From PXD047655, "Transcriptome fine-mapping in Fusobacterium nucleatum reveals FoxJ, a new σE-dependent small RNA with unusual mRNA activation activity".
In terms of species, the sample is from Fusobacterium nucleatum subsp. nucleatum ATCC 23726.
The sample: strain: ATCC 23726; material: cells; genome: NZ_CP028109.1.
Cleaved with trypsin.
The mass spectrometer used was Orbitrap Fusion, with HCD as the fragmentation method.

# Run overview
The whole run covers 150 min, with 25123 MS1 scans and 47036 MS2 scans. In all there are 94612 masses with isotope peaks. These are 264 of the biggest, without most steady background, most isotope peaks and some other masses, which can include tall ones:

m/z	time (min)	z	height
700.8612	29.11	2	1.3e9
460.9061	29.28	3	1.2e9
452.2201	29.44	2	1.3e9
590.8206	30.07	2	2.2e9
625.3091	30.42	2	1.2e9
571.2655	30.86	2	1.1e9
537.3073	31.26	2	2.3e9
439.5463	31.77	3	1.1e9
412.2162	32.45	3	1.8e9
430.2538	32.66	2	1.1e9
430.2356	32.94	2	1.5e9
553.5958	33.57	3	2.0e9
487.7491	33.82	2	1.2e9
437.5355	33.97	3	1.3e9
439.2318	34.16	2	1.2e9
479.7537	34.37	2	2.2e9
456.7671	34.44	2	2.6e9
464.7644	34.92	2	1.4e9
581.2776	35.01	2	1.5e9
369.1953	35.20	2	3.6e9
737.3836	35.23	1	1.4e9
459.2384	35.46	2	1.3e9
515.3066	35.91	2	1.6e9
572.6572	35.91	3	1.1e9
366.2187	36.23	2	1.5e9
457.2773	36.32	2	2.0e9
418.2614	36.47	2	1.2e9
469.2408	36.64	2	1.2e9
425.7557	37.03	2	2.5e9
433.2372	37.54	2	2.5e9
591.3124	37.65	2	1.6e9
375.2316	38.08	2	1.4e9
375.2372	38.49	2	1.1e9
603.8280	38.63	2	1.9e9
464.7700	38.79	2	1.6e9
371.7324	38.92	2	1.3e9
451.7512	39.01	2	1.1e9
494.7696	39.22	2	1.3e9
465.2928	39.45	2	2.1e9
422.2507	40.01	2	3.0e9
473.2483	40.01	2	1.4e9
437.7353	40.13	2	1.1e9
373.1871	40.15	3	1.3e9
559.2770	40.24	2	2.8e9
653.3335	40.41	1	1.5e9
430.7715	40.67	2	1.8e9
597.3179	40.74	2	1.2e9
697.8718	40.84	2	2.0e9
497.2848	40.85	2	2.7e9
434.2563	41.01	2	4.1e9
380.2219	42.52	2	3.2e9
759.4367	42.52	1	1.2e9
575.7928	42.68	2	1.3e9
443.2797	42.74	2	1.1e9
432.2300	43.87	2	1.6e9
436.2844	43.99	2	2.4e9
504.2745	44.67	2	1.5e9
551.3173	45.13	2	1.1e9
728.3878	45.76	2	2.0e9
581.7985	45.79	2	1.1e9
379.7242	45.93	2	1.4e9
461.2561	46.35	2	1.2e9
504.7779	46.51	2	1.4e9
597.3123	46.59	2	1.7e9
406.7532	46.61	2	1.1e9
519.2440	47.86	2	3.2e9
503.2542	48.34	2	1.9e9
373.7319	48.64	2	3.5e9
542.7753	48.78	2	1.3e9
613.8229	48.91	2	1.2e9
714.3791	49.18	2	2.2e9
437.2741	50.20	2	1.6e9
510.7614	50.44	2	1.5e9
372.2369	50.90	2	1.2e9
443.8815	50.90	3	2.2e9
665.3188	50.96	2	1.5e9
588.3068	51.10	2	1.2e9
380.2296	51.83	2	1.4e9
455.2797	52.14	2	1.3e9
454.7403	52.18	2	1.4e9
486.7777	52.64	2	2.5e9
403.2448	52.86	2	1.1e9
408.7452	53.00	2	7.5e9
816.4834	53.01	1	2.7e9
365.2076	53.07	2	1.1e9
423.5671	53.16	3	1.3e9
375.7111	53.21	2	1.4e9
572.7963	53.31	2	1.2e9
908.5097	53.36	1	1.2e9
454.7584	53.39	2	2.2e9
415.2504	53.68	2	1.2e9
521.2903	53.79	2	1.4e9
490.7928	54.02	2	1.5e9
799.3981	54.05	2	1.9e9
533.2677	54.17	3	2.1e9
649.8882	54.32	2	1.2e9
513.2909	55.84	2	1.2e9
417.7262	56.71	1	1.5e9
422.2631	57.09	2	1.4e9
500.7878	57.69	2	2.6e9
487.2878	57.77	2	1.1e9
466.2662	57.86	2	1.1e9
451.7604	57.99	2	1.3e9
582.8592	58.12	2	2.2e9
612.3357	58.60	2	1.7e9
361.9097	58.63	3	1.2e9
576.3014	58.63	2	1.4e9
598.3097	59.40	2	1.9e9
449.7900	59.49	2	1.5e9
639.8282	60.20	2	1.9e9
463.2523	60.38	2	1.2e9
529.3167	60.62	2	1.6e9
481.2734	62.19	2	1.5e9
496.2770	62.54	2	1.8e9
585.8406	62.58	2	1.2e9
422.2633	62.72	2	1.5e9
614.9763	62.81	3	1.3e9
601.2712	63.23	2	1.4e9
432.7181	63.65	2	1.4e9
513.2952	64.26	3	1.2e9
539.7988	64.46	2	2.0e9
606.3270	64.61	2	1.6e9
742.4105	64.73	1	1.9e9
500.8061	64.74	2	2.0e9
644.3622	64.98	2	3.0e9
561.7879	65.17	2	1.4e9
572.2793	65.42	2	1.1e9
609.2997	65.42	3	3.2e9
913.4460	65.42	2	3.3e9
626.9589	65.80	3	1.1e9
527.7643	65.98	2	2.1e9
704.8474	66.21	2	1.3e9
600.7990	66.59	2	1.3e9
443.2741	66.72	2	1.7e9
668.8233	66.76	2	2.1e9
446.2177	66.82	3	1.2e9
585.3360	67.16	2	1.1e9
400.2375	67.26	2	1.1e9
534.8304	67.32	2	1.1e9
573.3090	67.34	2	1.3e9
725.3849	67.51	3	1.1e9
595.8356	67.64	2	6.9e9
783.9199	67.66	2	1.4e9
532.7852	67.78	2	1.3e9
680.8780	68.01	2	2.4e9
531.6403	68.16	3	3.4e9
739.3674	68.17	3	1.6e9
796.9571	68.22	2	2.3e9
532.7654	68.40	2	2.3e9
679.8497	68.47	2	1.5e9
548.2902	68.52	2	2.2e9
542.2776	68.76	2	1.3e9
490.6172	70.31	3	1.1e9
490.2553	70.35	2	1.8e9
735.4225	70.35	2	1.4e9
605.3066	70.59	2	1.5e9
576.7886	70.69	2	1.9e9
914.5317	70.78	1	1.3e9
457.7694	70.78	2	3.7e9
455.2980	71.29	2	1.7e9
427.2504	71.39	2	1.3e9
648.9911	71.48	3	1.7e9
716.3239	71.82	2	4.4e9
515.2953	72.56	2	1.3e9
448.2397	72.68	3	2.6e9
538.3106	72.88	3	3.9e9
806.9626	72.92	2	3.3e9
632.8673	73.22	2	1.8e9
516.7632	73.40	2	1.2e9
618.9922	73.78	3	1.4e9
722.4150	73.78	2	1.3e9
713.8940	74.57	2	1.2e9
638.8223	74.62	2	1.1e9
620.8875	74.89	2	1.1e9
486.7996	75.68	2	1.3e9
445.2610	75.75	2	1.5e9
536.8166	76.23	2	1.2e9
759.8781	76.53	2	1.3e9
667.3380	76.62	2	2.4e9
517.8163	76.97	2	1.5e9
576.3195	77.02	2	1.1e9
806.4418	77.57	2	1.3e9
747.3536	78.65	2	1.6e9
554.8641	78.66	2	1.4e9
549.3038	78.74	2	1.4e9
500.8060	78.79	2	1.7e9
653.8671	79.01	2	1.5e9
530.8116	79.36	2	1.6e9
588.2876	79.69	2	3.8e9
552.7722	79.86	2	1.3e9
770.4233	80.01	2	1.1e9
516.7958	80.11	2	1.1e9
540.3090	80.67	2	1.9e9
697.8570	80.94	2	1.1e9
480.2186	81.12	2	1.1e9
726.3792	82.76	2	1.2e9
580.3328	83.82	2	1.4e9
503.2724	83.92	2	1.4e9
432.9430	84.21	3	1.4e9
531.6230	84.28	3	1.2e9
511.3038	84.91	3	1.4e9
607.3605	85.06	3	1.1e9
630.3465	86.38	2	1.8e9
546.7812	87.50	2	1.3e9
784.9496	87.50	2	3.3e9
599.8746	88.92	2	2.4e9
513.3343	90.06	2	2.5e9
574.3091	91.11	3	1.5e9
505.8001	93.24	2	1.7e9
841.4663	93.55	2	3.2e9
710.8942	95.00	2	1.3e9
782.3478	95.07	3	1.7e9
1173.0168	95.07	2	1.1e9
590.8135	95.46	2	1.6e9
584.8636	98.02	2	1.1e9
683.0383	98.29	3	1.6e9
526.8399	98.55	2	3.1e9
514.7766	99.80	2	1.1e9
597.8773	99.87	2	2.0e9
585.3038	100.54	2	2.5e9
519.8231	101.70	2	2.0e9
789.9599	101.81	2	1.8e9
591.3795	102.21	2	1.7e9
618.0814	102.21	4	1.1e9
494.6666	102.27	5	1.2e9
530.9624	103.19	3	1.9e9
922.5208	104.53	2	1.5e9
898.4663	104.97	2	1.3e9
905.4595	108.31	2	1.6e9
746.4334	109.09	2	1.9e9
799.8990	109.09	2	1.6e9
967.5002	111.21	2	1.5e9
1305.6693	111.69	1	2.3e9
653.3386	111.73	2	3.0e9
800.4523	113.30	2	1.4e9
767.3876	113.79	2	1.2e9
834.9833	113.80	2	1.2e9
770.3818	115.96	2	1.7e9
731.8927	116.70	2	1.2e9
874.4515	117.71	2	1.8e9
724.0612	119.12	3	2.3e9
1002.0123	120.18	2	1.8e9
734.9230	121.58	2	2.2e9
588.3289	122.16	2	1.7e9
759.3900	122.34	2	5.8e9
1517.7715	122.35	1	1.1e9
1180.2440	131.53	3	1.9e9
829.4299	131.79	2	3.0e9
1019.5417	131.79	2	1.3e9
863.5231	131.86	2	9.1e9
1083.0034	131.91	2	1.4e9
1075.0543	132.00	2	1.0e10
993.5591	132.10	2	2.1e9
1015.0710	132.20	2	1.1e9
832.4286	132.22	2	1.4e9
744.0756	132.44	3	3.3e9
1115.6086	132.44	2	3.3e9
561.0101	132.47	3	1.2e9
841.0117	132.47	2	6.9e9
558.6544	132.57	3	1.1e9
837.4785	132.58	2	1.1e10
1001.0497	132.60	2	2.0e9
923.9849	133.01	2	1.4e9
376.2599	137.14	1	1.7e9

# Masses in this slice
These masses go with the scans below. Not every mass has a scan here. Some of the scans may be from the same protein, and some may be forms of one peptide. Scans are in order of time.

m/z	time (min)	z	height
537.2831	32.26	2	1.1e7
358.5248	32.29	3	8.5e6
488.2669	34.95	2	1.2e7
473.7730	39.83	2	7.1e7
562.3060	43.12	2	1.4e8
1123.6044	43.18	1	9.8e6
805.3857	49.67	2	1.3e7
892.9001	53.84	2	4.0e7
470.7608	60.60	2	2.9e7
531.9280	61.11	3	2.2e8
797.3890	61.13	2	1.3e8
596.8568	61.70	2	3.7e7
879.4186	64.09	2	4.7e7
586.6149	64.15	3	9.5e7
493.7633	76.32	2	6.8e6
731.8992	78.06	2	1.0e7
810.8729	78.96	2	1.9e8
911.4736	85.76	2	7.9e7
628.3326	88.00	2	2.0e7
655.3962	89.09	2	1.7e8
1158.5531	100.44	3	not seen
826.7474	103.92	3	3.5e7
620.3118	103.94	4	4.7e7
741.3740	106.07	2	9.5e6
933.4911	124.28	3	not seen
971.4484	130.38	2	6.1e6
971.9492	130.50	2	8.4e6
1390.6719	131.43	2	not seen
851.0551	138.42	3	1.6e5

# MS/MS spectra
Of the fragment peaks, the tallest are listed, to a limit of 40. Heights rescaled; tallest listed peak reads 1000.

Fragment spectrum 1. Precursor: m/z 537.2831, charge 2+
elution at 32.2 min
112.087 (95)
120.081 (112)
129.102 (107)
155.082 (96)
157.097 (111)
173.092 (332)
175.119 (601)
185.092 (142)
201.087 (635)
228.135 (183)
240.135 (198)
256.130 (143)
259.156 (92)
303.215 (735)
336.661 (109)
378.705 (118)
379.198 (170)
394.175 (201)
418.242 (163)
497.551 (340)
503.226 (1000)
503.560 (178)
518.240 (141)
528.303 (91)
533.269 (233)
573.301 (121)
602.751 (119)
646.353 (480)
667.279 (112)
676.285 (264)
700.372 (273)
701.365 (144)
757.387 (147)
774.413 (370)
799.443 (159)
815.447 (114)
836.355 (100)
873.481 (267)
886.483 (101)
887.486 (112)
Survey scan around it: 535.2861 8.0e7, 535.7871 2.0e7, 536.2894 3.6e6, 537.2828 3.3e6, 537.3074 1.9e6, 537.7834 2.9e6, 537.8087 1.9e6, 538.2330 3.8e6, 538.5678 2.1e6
Fragment assignments: 175.119 (y1 +R) | 303.215 (y2 +K) | 418.242 (y3 +D) | 533.269 (y4 +D) | 646.353 (y5 +I) | 774.413 (y6 +Q) | 873.481 (y7 +V) | 201.087 (b2 +AE) | 757.387 (y6-NH3) | 378.705 (y6-H2O 2+) | 379.198 (y6-NH3 2+) | 173.092 (a2) | 228.135 (int VQ) | 112.087 (Imm-R-NH3)
ID: AEVQIDDKR
How sure: secure

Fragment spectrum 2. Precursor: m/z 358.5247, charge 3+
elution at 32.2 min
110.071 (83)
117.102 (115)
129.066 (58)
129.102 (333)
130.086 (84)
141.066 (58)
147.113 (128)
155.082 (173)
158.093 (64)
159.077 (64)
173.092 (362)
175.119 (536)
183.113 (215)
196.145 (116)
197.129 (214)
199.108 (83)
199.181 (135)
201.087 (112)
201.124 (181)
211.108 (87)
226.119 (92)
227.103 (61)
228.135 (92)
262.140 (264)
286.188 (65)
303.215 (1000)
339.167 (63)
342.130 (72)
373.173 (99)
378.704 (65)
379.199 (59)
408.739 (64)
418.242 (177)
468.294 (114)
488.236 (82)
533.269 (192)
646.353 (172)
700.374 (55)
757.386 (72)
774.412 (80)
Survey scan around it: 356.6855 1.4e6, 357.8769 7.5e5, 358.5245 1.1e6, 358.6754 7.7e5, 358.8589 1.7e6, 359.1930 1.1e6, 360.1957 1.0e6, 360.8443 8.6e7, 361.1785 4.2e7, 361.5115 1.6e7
Same neutral mass as scan 1, at another charge and at about the same time. The peaks in common include that scan's b2, y1, y2, y3, y4, y5 and y6.
Fragment assignments: 175.119 (y1 +R) | 303.215 (y2 +K) | 418.242 (y3 +D) | 533.269 (y4 +D) | 646.353 (y5 +I) | 774.412 (y6 +Q) | 201.087 (b2 +AE) | 158.093 (y1-NH3) | 286.188 (y2-NH3) | 757.386 (y6-NH3) | 378.704 (y6-H2O 2+) | 379.199 (y6-NH3 2+) | 173.092 (a2) | 228.135 (int VQ)
ID: AEVQIDDKR
How sure: secure

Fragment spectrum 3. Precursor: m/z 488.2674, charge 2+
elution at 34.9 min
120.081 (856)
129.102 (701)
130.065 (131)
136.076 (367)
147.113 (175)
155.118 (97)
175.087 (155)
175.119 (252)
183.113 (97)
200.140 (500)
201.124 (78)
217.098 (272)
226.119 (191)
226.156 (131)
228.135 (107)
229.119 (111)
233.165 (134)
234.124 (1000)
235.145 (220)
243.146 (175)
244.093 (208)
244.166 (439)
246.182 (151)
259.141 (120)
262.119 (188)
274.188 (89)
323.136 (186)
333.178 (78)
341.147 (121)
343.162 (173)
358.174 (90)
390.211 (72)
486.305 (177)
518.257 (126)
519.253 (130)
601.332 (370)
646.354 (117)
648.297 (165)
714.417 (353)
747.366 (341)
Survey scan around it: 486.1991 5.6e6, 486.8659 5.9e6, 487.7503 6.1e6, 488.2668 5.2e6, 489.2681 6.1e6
Fragment assignments: 147.113 (y1 +K) | 244.166 (y2 +P) | 486.305 (y4 +NK) | 601.332 (y5 +D) | 714.417 (y6 +I) | 262.119 (b2 +NF) | 129.102 (y1-H2O) | 226.156 (y2-H2O) | 235.145 (y4-NH3 2+) | 358.174 (b3-NH3) | 234.124 (a2) | 201.124 (int ID-CO) | 229.119 (int ID) | 243.146 (int NK) | 343.162 (int IDN) | 120.081 (Imm-F)
ID: NFIDNKPK
How sure: secure

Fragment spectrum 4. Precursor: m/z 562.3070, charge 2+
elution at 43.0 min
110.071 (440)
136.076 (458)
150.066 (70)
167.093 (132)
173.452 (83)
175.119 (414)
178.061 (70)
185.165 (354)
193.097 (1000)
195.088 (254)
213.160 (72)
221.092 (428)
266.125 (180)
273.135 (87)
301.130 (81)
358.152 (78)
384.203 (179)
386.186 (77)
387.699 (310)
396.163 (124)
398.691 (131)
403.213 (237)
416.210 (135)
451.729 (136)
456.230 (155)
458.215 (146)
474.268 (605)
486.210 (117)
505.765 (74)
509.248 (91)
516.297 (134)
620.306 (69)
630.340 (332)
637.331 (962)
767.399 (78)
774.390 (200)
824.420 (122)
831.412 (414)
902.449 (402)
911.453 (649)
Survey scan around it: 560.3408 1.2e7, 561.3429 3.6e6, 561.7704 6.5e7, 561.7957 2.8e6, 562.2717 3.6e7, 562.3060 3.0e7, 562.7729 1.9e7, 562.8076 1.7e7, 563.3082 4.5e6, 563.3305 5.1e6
Fragment assignments: 175.119 (y1 +R) | 403.213 (y3 +PM) | 516.297 (y4 +L) | 630.340 (y5 +N) | 767.399 (y6 +H) | 384.203 (y6 2+) | 824.420 (y7 +G) | 911.453 (y8 +S) | 456.230 (y8 2+) | 505.765 (y9 2+ +V) | 213.160 (b2 +IV) | 386.186 (y3-NH3) | 185.165 (a2) | 396.163 (int SGHN) | 110.071 (Imm-H)
ID: IVSGHNLPMR
How sure: secure
Another precursor seems to contribute: GYAGHYGLER [z=2] - 221.092 (b2) | 474.268 (y4) | 486.210 (b5) | 637.331 (y5) | 774.390 (y6) | 831.412 (y7) | 902.449 (y8)

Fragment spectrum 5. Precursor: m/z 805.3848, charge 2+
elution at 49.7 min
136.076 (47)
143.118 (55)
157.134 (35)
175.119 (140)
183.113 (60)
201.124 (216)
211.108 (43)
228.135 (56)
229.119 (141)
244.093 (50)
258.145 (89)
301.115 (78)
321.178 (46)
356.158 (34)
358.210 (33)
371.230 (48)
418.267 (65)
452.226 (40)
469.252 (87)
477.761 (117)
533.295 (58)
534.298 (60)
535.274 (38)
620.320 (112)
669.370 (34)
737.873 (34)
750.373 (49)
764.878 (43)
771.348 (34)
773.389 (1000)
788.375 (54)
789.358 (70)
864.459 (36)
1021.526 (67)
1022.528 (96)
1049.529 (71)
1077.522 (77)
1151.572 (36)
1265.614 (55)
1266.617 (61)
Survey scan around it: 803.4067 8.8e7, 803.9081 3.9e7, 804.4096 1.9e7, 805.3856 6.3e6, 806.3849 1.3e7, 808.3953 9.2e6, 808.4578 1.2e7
Fragment assignments: 175.119 (y1 +R) | 1077.522 (b9) | 469.252 (y4-CH4SO) | 669.370 (y6-CH4SO) | 157.134 (a2) | 1049.529 (a9) | 773.389 (p-CH4SO 2+) | 136.076 (Imm-Y)
ID: ALYEDRESIPNM[Oxidation]R
How sure: uncertain

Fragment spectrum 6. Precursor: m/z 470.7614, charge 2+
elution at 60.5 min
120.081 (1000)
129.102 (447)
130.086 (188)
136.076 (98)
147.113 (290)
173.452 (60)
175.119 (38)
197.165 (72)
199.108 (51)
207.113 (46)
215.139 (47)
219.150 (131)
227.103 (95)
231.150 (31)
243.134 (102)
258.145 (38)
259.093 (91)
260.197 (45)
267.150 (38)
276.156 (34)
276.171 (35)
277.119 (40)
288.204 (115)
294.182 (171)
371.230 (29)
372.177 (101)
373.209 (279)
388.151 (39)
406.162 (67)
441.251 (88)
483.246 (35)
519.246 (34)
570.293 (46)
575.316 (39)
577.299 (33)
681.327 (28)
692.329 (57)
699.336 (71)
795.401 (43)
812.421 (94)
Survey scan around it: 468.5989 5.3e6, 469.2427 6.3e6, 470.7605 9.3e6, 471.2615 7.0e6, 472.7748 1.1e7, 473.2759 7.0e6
Fragment assignments: 147.113 (y1 +K) | 294.182 (y2 +F) | 441.251 (y3 +F) | 570.293 (y4 +E) | 699.336 (y5 +E) | 812.421 (y6 +L) | 371.230 (b3 +KLE) | 129.102 (y1-H2O) | 130.086 (y1-NH3) | 276.171 (y2-H2O) | 681.327 (y5-H2O) | 795.401 (y6-NH3) | 483.246 (b4-NH3) | 215.139 (int LE-CO) | 243.134 (int LE) | 259.093 (int EE) | 277.119 (int EF) | 372.177 (int LEE) | 388.151 (int EEF-H2O) | 406.162 (int EEF) | 519.246 (int LEEF) | 120.081 (Imm-F)
ID: KLEEFFK
How sure: probable

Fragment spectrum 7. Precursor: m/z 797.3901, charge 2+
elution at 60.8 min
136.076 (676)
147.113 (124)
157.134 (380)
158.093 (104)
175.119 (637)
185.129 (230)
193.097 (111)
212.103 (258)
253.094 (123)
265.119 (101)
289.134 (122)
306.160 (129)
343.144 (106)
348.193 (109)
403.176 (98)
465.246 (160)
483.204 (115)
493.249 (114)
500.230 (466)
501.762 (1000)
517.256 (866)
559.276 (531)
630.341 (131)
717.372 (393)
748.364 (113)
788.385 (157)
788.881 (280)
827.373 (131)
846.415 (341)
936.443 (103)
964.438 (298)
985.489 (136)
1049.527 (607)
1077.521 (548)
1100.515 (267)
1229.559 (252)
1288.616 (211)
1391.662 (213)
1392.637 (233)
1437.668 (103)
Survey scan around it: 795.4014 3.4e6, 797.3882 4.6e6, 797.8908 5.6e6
Fragment assignments: 175.119 (y1 +R) | 306.160 (y2 +M) | 517.256 (y4 +PN) | 630.341 (y5 +I) | 717.372 (y6 +S) | 846.415 (y7 +E) | 501.762 (y8 2+ +R) | 559.276 (y9 2+ +D) | 185.129 (b2 +AL) | 348.193 (b3 +Y) | 748.364 (b6 +EDR) | 964.438 (b8 +ES) | 1077.521 (b9 +I) | 1288.616 (b11 +PN) | 158.093 (y1-NH3) | 289.134 (y2-NH3) | 403.176 (y3-NH3) | 500.230 (y4-NH3) | 985.489 (y8-NH3) | 493.249 (y8-NH3 2+) | 1100.515 (y9-NH3) | 1229.559 (y10-NH3) | 157.134 (a2) | 936.443 (a8) | 1049.527 (a9) | 788.385 (p-H2O 2+) | 788.881 (p-NH3 2+) | 212.103 (int PN) | 343.144 (int PNM) | 136.076 (Imm-Y)
ID: ALYEDRESIPNMR
How sure: secure

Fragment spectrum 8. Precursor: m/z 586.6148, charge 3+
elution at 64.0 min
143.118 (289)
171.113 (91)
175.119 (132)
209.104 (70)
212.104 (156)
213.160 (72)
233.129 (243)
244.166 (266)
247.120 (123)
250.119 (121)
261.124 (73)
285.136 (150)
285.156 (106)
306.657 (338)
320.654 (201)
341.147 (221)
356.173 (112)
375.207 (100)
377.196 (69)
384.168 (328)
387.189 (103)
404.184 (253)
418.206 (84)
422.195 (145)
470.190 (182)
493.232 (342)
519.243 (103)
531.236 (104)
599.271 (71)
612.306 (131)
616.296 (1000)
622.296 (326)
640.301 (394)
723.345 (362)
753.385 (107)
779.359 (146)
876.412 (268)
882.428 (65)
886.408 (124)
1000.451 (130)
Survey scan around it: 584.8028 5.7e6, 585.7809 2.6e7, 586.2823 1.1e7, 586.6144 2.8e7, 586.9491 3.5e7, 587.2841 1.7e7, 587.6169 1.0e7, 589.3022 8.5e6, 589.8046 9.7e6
Fragment assignments: 519.243 (y4) | 616.296 (y5 +P) | 779.359 (y6 +Y) | 876.412 (y7 +P) | 285.136 (b2 +HF) | 422.195 (b3 +H) | 493.232 (b4 +A) | 247.120 (b4 2+) | 640.301 (b5 +F) | 320.654 (b5 2+) | 753.385 (b6 +L) | 377.196 (b6 2+) | 882.428 (b7 +E) | 387.189 (y3-H2O) | 599.271 (y5-NH3) | 404.184 (b3-H2O) | 622.296 (b5-H2O) | 612.306 (a5) | 209.104 (int HA) | 212.104 (int PN) | 233.129 (int PY-CO) | 261.124 (int PY) | 341.147 (int PNE) | 356.173 (int FHA) | 470.190 (int PNEE)
ID: HFHAFLEPYPNEEK
How sure: secure
Another precursor seems to contribute: GINYTGFGADR [z=2] - 171.113 (b2) | 175.119 (y1) | 285.156 (b3) | 418.206 (y4) | 723.345 (y7) | 886.408 (y8) | 1000.451 (y9)

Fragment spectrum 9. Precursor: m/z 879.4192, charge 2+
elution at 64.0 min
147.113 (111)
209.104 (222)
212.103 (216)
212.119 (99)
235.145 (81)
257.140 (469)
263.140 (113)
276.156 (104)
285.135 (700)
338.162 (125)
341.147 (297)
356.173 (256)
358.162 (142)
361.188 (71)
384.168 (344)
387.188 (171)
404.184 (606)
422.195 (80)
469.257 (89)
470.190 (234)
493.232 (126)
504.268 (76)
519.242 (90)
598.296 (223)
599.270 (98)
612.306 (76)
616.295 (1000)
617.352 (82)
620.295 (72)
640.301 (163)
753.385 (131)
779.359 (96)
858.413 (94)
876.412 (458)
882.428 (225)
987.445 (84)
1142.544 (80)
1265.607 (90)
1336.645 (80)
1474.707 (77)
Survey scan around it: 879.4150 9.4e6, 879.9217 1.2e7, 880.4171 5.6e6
Same neutral mass as scan 8, at another charge and at about the same time. Shared peaks include scan 8's b4, b5, b6, b7, y4, y5, y6 and y7.
Fragment assignments: 147.113 (y1 +K) | 276.156 (y2 +E) | 519.242 (y4 +NE) | 616.295 (y5 +P) | 779.359 (y6 +Y) | 876.412 (y7 +P) | 1265.607 (y10 +FLE) | 1336.645 (y11 +A) | 285.135 (b2 +HF) | 422.195 (b3 +H) | 493.232 (b4 +A) | 640.301 (b5 +F) | 753.385 (b6 +L) | 882.428 (b7 +E) | 1142.544 (b9 +PY) | 387.188 (y3-H2O) | 599.270 (y5-NH3) | 987.445 (y8-H2O) | 404.184 (b3-H2O) | 257.140 (a2) | 612.306 (a5) | 209.104 (int HA) | 212.103 (int PN) | 341.147 (int PNE) | 356.173 (int FHA) | 469.257 (int HAFL) | 470.190 (int PNEE)
ID: HFHAFLEPYPNEEK
How sure: secure

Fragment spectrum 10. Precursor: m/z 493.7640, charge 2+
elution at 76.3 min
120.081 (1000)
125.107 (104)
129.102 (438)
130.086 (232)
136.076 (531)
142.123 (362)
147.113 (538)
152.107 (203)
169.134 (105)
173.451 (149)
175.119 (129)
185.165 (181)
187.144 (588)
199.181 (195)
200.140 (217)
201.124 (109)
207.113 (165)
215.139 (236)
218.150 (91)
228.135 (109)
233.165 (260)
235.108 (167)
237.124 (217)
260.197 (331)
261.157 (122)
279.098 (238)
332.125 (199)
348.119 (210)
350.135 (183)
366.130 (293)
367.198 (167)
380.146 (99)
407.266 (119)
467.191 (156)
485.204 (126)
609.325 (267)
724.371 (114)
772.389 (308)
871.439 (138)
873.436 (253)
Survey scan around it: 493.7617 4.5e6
Fragment assignments: 147.113 (y1 +K) | 260.197 (y2 +I) | 407.266 (y3 +F) | 609.325 (y5 +DS) | 772.389 (y6 +Y) | 873.436 (y7 +T) | 215.139 (b2 +LT) | 129.102 (y1-H2O) | 130.086 (y1-NH3) | 187.144 (a2) | 207.113 (int SF-CO) | 235.108 (int SF) | 279.098 (int YD) | 332.125 (int DSF-H2O) | 348.119 (int YDS-H2O) | 350.135 (int DSF) | 366.130 (int YDS) | 380.146 (int TYD) | 120.081 (Imm-F) | 136.076 (Imm-Y)
ID: LTYDSFIK
How sure: probable

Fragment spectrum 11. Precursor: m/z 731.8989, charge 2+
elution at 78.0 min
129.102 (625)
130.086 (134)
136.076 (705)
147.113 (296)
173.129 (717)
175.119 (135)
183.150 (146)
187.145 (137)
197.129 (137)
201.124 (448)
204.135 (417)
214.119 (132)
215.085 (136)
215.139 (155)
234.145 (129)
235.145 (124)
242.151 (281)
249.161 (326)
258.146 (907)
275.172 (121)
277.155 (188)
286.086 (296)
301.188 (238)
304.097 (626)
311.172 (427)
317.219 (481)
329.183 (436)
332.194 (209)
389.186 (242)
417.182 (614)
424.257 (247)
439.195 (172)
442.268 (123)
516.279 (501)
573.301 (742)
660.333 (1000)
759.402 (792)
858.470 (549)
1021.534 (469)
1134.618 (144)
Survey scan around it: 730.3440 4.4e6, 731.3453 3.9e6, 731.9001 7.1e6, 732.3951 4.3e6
Fragment assignments: 147.113 (y1 +K) | 204.135 (y2 +G) | 275.172 (y3 +A) | 332.194 (y4 +G) | 516.279 (y6 +PS) | 573.301 (y7 +G) | 660.333 (y8 +S) | 759.402 (y9 +V) | 858.470 (y10 +V) | 1021.534 (y11 +Y) | 1134.618 (y12 +L) | 201.124 (b2 +SL) | 258.146 (b3 +G) | 329.183 (b4 +A) | 442.268 (b5 +L) | 129.102 (y1-H2O) | 130.086 (y1-NH3) | 311.172 (b4-H2O) | 424.257 (b5-H2O) | 173.129 (a2) | 301.188 (a4) | 242.151 (int LGA) | 249.161 (int LY-CO) | 277.155 (int LY) | 136.076 (Imm-Y)
ID: SLGALYVVSGPSGAGK
How sure: secure

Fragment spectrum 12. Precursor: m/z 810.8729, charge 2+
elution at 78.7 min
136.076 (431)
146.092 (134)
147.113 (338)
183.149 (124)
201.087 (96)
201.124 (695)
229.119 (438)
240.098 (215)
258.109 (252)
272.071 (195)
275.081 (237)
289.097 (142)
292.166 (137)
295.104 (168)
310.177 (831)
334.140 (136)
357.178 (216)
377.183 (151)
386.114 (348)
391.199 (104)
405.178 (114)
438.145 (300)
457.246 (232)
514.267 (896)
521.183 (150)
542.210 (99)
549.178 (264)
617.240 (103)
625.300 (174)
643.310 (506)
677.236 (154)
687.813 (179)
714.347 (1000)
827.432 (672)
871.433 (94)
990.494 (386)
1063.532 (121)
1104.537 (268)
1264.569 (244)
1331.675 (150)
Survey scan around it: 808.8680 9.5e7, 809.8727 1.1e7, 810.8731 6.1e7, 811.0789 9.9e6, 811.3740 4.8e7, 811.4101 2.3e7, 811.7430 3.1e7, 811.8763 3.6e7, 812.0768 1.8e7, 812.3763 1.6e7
Fragment assignments: 147.113 (y1 +K) | 310.177 (y2 +Y) | 457.246 (y3 +F) | 514.267 (y4 +G) | 643.310 (y5 +E) | 714.347 (y6 +A) | 827.432 (y7 +L) | 990.494 (y8 +Y) | 1104.537 (y9 +N) | 1264.569 (y10 +C[Carbamidomethyl]) | 229.119 (b2 +VE) | 357.178 (b3 +Q) | 292.166 (y2-H2O) | 625.300 (y5-H2O) | 687.813 (y11-H2O 2+) | 201.124 (a2) | 201.087 (int AE) | 240.098 (int EQ-H2O) | 258.109 (int EQ) | 275.081 (int C[Carbamidomethyl]N) | 289.097 (int QC[Carbamidomethyl]) | 334.140 (int EGF) | 391.199 (int NYL) | 405.178 (int AEGF) | 438.145 (int C[Carbamidomethyl]NY) | 136.076 (Imm-Y)
ID: VEQC[Carbamidomethyl]NYLAEGFYK
How sure: secure

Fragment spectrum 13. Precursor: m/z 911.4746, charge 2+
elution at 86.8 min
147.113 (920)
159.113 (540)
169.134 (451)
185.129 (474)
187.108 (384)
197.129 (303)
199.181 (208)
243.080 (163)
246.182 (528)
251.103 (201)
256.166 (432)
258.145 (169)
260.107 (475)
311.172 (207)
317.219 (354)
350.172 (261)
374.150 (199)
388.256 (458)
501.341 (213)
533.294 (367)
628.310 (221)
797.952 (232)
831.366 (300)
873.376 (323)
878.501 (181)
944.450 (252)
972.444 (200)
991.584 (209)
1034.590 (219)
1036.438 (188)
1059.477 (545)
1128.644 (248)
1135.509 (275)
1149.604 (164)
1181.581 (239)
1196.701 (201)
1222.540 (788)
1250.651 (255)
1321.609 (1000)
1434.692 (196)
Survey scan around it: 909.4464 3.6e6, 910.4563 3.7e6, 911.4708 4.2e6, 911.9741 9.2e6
Fragment assignments: 147.113 (y1 +K) | 246.182 (y2 +V) | 317.219 (y3 +A) | 388.256 (y4 +A) | 501.341 (y5 +I) | 878.501 (y8 +DYV) | 991.584 (y9 +L) | 1128.644 (y10 +H) | 187.108 (b2 +SV) | 350.172 (b3 +Y) | 831.366 (b7) | 944.450 (b8 +L) | 1059.477 (b9 +D) | 1222.540 (b10 +Y) | 1321.609 (b11 +V) | 1434.692 (b12 +I) | 159.113 (a2) | 185.129 (int IA) | 251.103 (int YS) | 256.166 (int IAA)
ID: SVYSQEHLDYVIAAVK
How sure: secure

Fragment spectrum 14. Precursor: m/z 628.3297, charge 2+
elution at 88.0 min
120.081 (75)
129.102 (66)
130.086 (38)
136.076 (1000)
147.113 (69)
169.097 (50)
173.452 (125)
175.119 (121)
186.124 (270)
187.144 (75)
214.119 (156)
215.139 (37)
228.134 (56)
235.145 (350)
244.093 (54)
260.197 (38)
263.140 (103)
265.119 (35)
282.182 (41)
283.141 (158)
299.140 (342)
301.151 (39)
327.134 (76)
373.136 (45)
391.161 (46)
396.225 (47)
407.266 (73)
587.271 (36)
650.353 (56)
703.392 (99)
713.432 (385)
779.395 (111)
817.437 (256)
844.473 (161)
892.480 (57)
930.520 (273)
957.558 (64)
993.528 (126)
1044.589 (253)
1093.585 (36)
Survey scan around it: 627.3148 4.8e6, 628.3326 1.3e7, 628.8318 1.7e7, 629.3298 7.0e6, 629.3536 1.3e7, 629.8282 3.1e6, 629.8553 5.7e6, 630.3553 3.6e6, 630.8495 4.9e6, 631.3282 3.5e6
Fragment assignments: 147.113 (y1 +K) | 260.197 (y2 +L) | 407.266 (y3 +F) | 650.353 (y5 +NE) | 779.395 (y6 +E) | 892.480 (y7 +L) | 993.528 (y8 +T) | 263.140 (b2 +VY) | 129.102 (y1-H2O) | 130.086 (y1-NH3) | 235.145 (a2) | 373.136 (int ENE) | 391.161 (int NEF) | 120.081 (Imm-F) | 136.076 (Imm-Y)
ID: VYTLENEFLK
How sure: secure
Another precursor seems to contribute: YYLNGNLLMR [z=2] - 175.119 (y1) | 327.134 (b2) | 703.392 (y6) | 817.437 (y7) | 930.520 (y8) | 1093.585 (y9)

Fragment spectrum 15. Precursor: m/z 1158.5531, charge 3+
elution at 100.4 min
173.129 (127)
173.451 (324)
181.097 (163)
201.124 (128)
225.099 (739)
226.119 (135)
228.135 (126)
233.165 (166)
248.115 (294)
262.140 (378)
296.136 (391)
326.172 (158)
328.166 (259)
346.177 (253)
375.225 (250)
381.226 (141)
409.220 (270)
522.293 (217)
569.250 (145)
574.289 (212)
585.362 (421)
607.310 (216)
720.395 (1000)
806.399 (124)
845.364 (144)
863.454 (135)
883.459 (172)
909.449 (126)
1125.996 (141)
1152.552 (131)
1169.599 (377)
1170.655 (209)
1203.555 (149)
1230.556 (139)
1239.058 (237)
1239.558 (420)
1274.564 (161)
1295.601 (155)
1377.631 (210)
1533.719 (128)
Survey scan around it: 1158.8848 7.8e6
Fragment assignments: 262.140 (y2 +DK) | 375.225 (y3 +I) | 522.293 (y4 +F) | 720.395 (y6 +PT) | 883.459 (y7 +Y) | 225.099 (b2 +HS) | 296.136 (b3 +A) | 409.220 (b4 +I) | 569.250 (b5 +C[Carbamidomethyl]) | 845.364 (b7 +FE) | 1239.058 (b21 2+) | 1295.601 (b22 2+ +I) | 1230.556 (b21-NH3 2+) | 381.226 (a4) | 1152.552 (p-NH3 3+) | 173.129 (int SL-CO) | 201.124 (int SL) | 228.135 (int IN) | 328.166 (int PTF-H2O) | 346.177 (int PTF) | 574.289 (int PTFID) | 1239.558 (b21 2+ 13C)
ID: HSAIC[Carbamidomethyl]FETQEAPSLYRDEDINIYPTFIDK picked at isotope +1
How sure: probable

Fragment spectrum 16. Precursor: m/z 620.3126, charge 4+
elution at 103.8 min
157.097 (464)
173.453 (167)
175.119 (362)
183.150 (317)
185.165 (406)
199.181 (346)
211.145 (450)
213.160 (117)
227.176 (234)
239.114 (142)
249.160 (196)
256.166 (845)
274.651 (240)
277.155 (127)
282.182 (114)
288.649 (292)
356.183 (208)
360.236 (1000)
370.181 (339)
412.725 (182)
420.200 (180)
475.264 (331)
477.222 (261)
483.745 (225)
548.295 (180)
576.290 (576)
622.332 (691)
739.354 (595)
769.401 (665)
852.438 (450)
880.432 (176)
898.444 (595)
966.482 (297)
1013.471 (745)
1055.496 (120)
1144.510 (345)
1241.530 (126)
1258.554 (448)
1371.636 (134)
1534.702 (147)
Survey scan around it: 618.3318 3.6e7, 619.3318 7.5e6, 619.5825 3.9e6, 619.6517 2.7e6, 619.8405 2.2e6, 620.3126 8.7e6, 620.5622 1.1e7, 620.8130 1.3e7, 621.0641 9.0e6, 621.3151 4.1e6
Fragment assignments: 175.119 (y1 +R) | 360.236 (y3 +GK) | 475.264 (y4 +D) | 622.332 (y5 +F) | 769.401 (y6 +F) | 898.444 (y7 +E) | 1013.471 (y8 +D) | 1144.510 (y9 +M) | 1258.554 (y10 +N) | 1371.636 (y11 +I) | 1534.702 (y12 +Y) | 1055.496 (y19 2+) | 157.097 (b2 +GV) | 256.166 (b3 +V) | 880.432 (y7-H2O) | 1241.530 (y10-NH3) | 183.150 (int LP-CO) | 185.165 (int VL-CO) | 211.145 (int LP) | 213.160 (int VL) | 249.160 (int YI-CO) | 277.155 (int YI) | 282.182 (int LPA) | 420.200 (int PAGGH) | 477.222 (int PAGGHG)
ID: GVVLPAGGHGVYINMDEFFDGKR
How sure: secure

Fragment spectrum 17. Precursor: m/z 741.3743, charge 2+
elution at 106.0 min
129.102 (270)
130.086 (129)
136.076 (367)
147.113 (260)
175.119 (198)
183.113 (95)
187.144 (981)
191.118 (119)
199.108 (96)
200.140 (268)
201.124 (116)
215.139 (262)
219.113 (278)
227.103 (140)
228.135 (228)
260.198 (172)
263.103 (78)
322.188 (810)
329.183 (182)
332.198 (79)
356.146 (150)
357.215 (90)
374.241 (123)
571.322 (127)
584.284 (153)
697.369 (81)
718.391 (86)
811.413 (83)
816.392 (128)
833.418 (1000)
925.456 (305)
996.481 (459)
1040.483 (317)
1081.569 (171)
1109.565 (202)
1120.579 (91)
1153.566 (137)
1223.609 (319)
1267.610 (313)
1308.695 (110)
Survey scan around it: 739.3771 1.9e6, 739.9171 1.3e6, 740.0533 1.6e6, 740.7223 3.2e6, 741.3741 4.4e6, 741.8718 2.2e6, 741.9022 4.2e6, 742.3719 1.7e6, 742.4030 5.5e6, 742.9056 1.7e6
Fragment assignments: 175.119 (y1 +R) | 322.188 (y2 +F) | 584.284 (y4 +FD) | 697.369 (y5 +I) | 811.413 (y6 +N) | 925.456 (y7 +N) | 1040.483 (y8 +D) | 1153.566 (y9 +L) | 1267.610 (y10 +N) | 215.139 (b2 +TI) | 329.183 (b3 +N) | 187.144 (a2)
ID: TINLDNNIFDFR
How sure: secure
Another precursor seems to contribute: RAETLFDYLNLK [z=2] - 147.113 (y1) | 260.198 (y2) | 374.241 (y3) | 571.322 (b5) | 718.391 (b6) | 833.418 (b7) | 996.481 (b8) | 1109.565 (b9) | 1223.609 (b10)

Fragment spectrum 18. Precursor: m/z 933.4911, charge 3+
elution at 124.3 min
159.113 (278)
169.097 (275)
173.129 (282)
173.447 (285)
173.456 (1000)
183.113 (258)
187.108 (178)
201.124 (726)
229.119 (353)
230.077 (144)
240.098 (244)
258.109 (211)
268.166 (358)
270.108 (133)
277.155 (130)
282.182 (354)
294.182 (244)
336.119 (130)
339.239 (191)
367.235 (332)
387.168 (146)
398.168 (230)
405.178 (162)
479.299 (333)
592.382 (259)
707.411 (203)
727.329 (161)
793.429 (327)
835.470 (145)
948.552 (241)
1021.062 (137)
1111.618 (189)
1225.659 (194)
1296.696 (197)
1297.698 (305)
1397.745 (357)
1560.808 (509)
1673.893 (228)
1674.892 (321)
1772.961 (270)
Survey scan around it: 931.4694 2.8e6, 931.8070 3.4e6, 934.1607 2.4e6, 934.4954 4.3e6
Fragment assignments: 479.299 (y4) | 592.382 (y5 +I) | 707.411 (y6 +D) | 835.470 (y7 +Q) | 948.552 (y8 +L) | 1111.618 (y9 +Y) | 1225.659 (y10 +N) | 1296.696 (y11 +A) | 1397.745 (y12 +T) | 1560.808 (y13 +Y) | 1673.893 (y14 +I) | 1772.961 (y15 +V) | 201.124 (b2 +IS) | 183.113 (b2-H2O) | 282.182 (b3-H2O) | 173.129 (a2) | 159.113 (int SV-CO) | 169.097 (int PA) | 187.108 (int SV) | 229.119 (int VE) | 230.077 (int DN) | 268.166 (int PAV) | 277.155 (int IY) | 367.235 (int PAVV) | 398.168 (int DNPA) | 1297.698 (y11 13C) | 1674.892 (y14 13C)
ID: ISVETDNPAVVIYTANYLQDIGFKK
How sure: secure

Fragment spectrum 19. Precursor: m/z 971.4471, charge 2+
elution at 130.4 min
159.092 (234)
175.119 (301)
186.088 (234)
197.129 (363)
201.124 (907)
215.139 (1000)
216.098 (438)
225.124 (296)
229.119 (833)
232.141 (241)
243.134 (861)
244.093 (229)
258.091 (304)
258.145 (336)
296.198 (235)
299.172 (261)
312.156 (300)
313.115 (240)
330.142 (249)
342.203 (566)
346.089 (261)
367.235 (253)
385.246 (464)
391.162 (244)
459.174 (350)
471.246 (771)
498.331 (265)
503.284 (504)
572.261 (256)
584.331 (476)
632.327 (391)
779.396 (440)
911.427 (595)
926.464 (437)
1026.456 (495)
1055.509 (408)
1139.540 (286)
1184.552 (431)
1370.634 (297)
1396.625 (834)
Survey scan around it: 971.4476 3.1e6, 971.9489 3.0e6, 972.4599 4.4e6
Fragment assignments: 503.284 (y4) | 632.327 (y5 +E) | 779.396 (y6 +F) | 926.464 (y7 +F) | 1055.509 (y8 +E) | 1184.552 (y9 +E) | 1370.634 (y10 +W) | 243.134 (b2 +EL) | 258.145 (y2-H2O) | 225.124 (b2-H2O) | 312.156 (b3-H2O) | 215.139 (a2) | 330.142 (int SQN) | 391.162 (int FEN) | 159.092 (Imm-W)
ID: ELSQNWEEFFENLEK
How sure: secure

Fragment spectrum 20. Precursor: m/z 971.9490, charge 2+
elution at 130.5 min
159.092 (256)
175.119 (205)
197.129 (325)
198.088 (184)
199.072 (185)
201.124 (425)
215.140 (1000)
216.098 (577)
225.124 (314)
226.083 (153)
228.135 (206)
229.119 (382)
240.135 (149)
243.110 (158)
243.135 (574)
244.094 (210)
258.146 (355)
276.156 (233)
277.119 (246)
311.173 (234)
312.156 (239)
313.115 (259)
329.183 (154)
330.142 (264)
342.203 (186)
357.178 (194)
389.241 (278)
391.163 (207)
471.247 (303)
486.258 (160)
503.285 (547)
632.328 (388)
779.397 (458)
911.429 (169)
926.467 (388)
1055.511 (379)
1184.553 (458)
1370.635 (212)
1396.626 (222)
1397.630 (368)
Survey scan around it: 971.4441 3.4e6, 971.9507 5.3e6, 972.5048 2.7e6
Fragment assignments: 276.156 (y2 +EK) | 389.241 (y3 +L) | 503.285 (y4 +N) | 632.328 (y5 +E) | 779.397 (y6 +F) | 926.467 (y7 +F) | 1055.511 (y8 +E) | 1184.553 (y9 +E) | 1370.635 (y10 +W) | 243.135 (b2 +EL) | 258.146 (y2-H2O) | 486.258 (y4-NH3) | 225.124 (b2-H2O) | 312.156 (b3-H2O) | 215.140 (a2) | 198.088 (int SQ-H2O) | 201.124 (int LS) | 216.098 (int SQ) | 226.083 (int EN-H2O) | 228.135 (int NL) | 243.110 (int QN) | 244.094 (int EN) | 277.119 (int EF) | 311.173 (int LSQ-H2O) | 329.183 (int LSQ) | 330.142 (int SQN) | 357.178 (int ENL) | 391.163 (int FEN) | 159.092 (Imm-W)
ID: ELSQNWEEFFENLEK picked at isotope +1
How sure: secure

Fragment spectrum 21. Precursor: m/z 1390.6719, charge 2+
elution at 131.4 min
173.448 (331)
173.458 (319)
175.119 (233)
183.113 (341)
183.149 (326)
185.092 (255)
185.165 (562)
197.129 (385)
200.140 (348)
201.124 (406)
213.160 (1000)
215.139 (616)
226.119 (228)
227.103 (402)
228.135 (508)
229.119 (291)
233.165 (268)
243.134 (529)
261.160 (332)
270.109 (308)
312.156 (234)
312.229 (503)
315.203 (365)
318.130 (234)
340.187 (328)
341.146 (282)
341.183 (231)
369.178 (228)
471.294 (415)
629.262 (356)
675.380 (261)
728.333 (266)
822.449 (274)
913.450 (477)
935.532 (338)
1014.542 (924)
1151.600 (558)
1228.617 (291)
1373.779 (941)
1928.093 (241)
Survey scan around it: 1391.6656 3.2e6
Fragment assignments: no assignments
ID: none found

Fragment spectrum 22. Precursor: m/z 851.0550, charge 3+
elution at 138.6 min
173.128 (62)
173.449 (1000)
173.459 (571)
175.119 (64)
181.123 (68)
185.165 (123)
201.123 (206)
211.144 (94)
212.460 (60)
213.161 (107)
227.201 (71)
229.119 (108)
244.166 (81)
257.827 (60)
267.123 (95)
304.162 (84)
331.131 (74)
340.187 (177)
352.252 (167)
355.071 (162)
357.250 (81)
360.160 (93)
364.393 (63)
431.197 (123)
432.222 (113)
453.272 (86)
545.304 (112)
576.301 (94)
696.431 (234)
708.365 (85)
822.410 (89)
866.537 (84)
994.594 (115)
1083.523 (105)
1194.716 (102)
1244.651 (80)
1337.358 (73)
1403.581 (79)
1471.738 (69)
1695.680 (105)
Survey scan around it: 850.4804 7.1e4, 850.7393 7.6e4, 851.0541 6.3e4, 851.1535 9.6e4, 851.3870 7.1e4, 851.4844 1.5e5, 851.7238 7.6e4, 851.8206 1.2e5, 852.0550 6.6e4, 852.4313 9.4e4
Fragment assignments: 175.119 (y1 +R) | 304.162 (y2 +E) | 432.222 (y3 +Q) | 545.304 (y4 +L) | 708.365 (y5 +Y) | 822.410 (y6 +N) | 1083.523 (y8 +NF) | 1403.581 (y10 +C[Carbamidomethyl]C[Carbamidomethyl]) | 1695.680 (y12 +YE) | 229.119 (b2 +DI) | 360.160 (b3 +M) | 431.197 (b4 +A) | 201.123 (a2)
ID: DIMALAAGLYEC[Carbamidomethyl]C[Carbamidomethyl]NFNYLQER
How sure: secure

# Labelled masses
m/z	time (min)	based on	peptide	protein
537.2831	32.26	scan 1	AEVQIDDKR	Uncharacterized protein (D5RAV8)
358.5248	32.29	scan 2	AEVQIDDKR	Uncharacterized protein (D5RAV8)
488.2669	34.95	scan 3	NFIDNKPK	Uncharacterized protein (D5RAV8)
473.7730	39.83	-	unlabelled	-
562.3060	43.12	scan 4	IVSGHNLPMR	tnaA
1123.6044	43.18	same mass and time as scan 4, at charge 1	IVSGHNLPMR	tnaA
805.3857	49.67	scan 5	ALYEDRESIPNM[Oxidation]R (uncertain)	tnaA, if the peptide is right
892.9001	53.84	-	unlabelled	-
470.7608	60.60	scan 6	KLEEFFK	Aldose 1-epimerase (D5RFI5)
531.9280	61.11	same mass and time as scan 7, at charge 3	ALYEDRESIPNMR	tnaA
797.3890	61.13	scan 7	ALYEDRESIPNMR	tnaA
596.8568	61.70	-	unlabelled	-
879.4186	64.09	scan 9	HFHAFLEPYPNEEK	tnaA
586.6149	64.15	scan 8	HFHAFLEPYPNEEK	tnaA
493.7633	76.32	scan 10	LTYDSFIK	Uncharacterized protein (D5RAV8)
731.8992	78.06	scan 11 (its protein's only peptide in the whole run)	SLGALYVVSGPSGAGK	gmk (rests on one peptide)
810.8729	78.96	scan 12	VEQC[Carbamidomethyl]NYLAEGFYK	tnaA
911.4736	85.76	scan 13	SVYSQEHLDYVIAAVK	tnaA
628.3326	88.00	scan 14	VYTLENEFLK	Aldose 1-epimerase (D5RFI5)
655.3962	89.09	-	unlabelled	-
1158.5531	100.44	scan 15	HSAIC[Carbamidomethyl]FETQEAPSLYRDEDINIYPTFIDK picked at isotope +1	Aldose 1-epimerase (D5RFI5)
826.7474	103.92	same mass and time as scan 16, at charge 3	GVVLPAGGHGVYINMDEFFDGKR	tnaA
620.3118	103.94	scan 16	GVVLPAGGHGVYINMDEFFDGKR	tnaA
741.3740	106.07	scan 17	TINLDNNIFDFR	Aldose 1-epimerase (D5RFI5)
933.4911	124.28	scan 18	ISVETDNPAVVIYTANYLQDIGFKK	Aldose 1-epimerase (D5RFI5)
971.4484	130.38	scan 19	ELSQNWEEFFENLEK	Uncharacterized protein (D5RAV8)
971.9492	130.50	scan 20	ELSQNWEEFFENLEK picked at isotope +1	Uncharacterized protein (D5RAV8)
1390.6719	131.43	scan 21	unlabelled	-
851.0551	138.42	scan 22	DIMALAAGLYEC[Carbamidomethyl]C[Carbamidomethyl]NFNYLQER	tnaA

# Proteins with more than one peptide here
- Scans 1, 2, 3, 10, 19 and 20: 4 peptides of Uncharacterized protein (HMPREF0397_0343, D5RAV8). These scans cover residues 153-160, 448-456, 486-493 and 516-530 of its 597 residues.
- Scans 4, 7, 8, 9, 12, 13, 16 and 22: 7 peptides of Beta-eliminating lyase (tnaA, D5RF17). These scans cover residues 379-412, 417-439 and 493-545 of its 545 residues. Scan 5 may belong here too.
- Scans 6, 14, 15, 17 and 18: 5 peptides of Aldose 1-epimerase (HMPREF0397_1970, D5RFI5). These scans cover residues 17-26, 209-220, 224-230 and 267-320 of its 335 residues.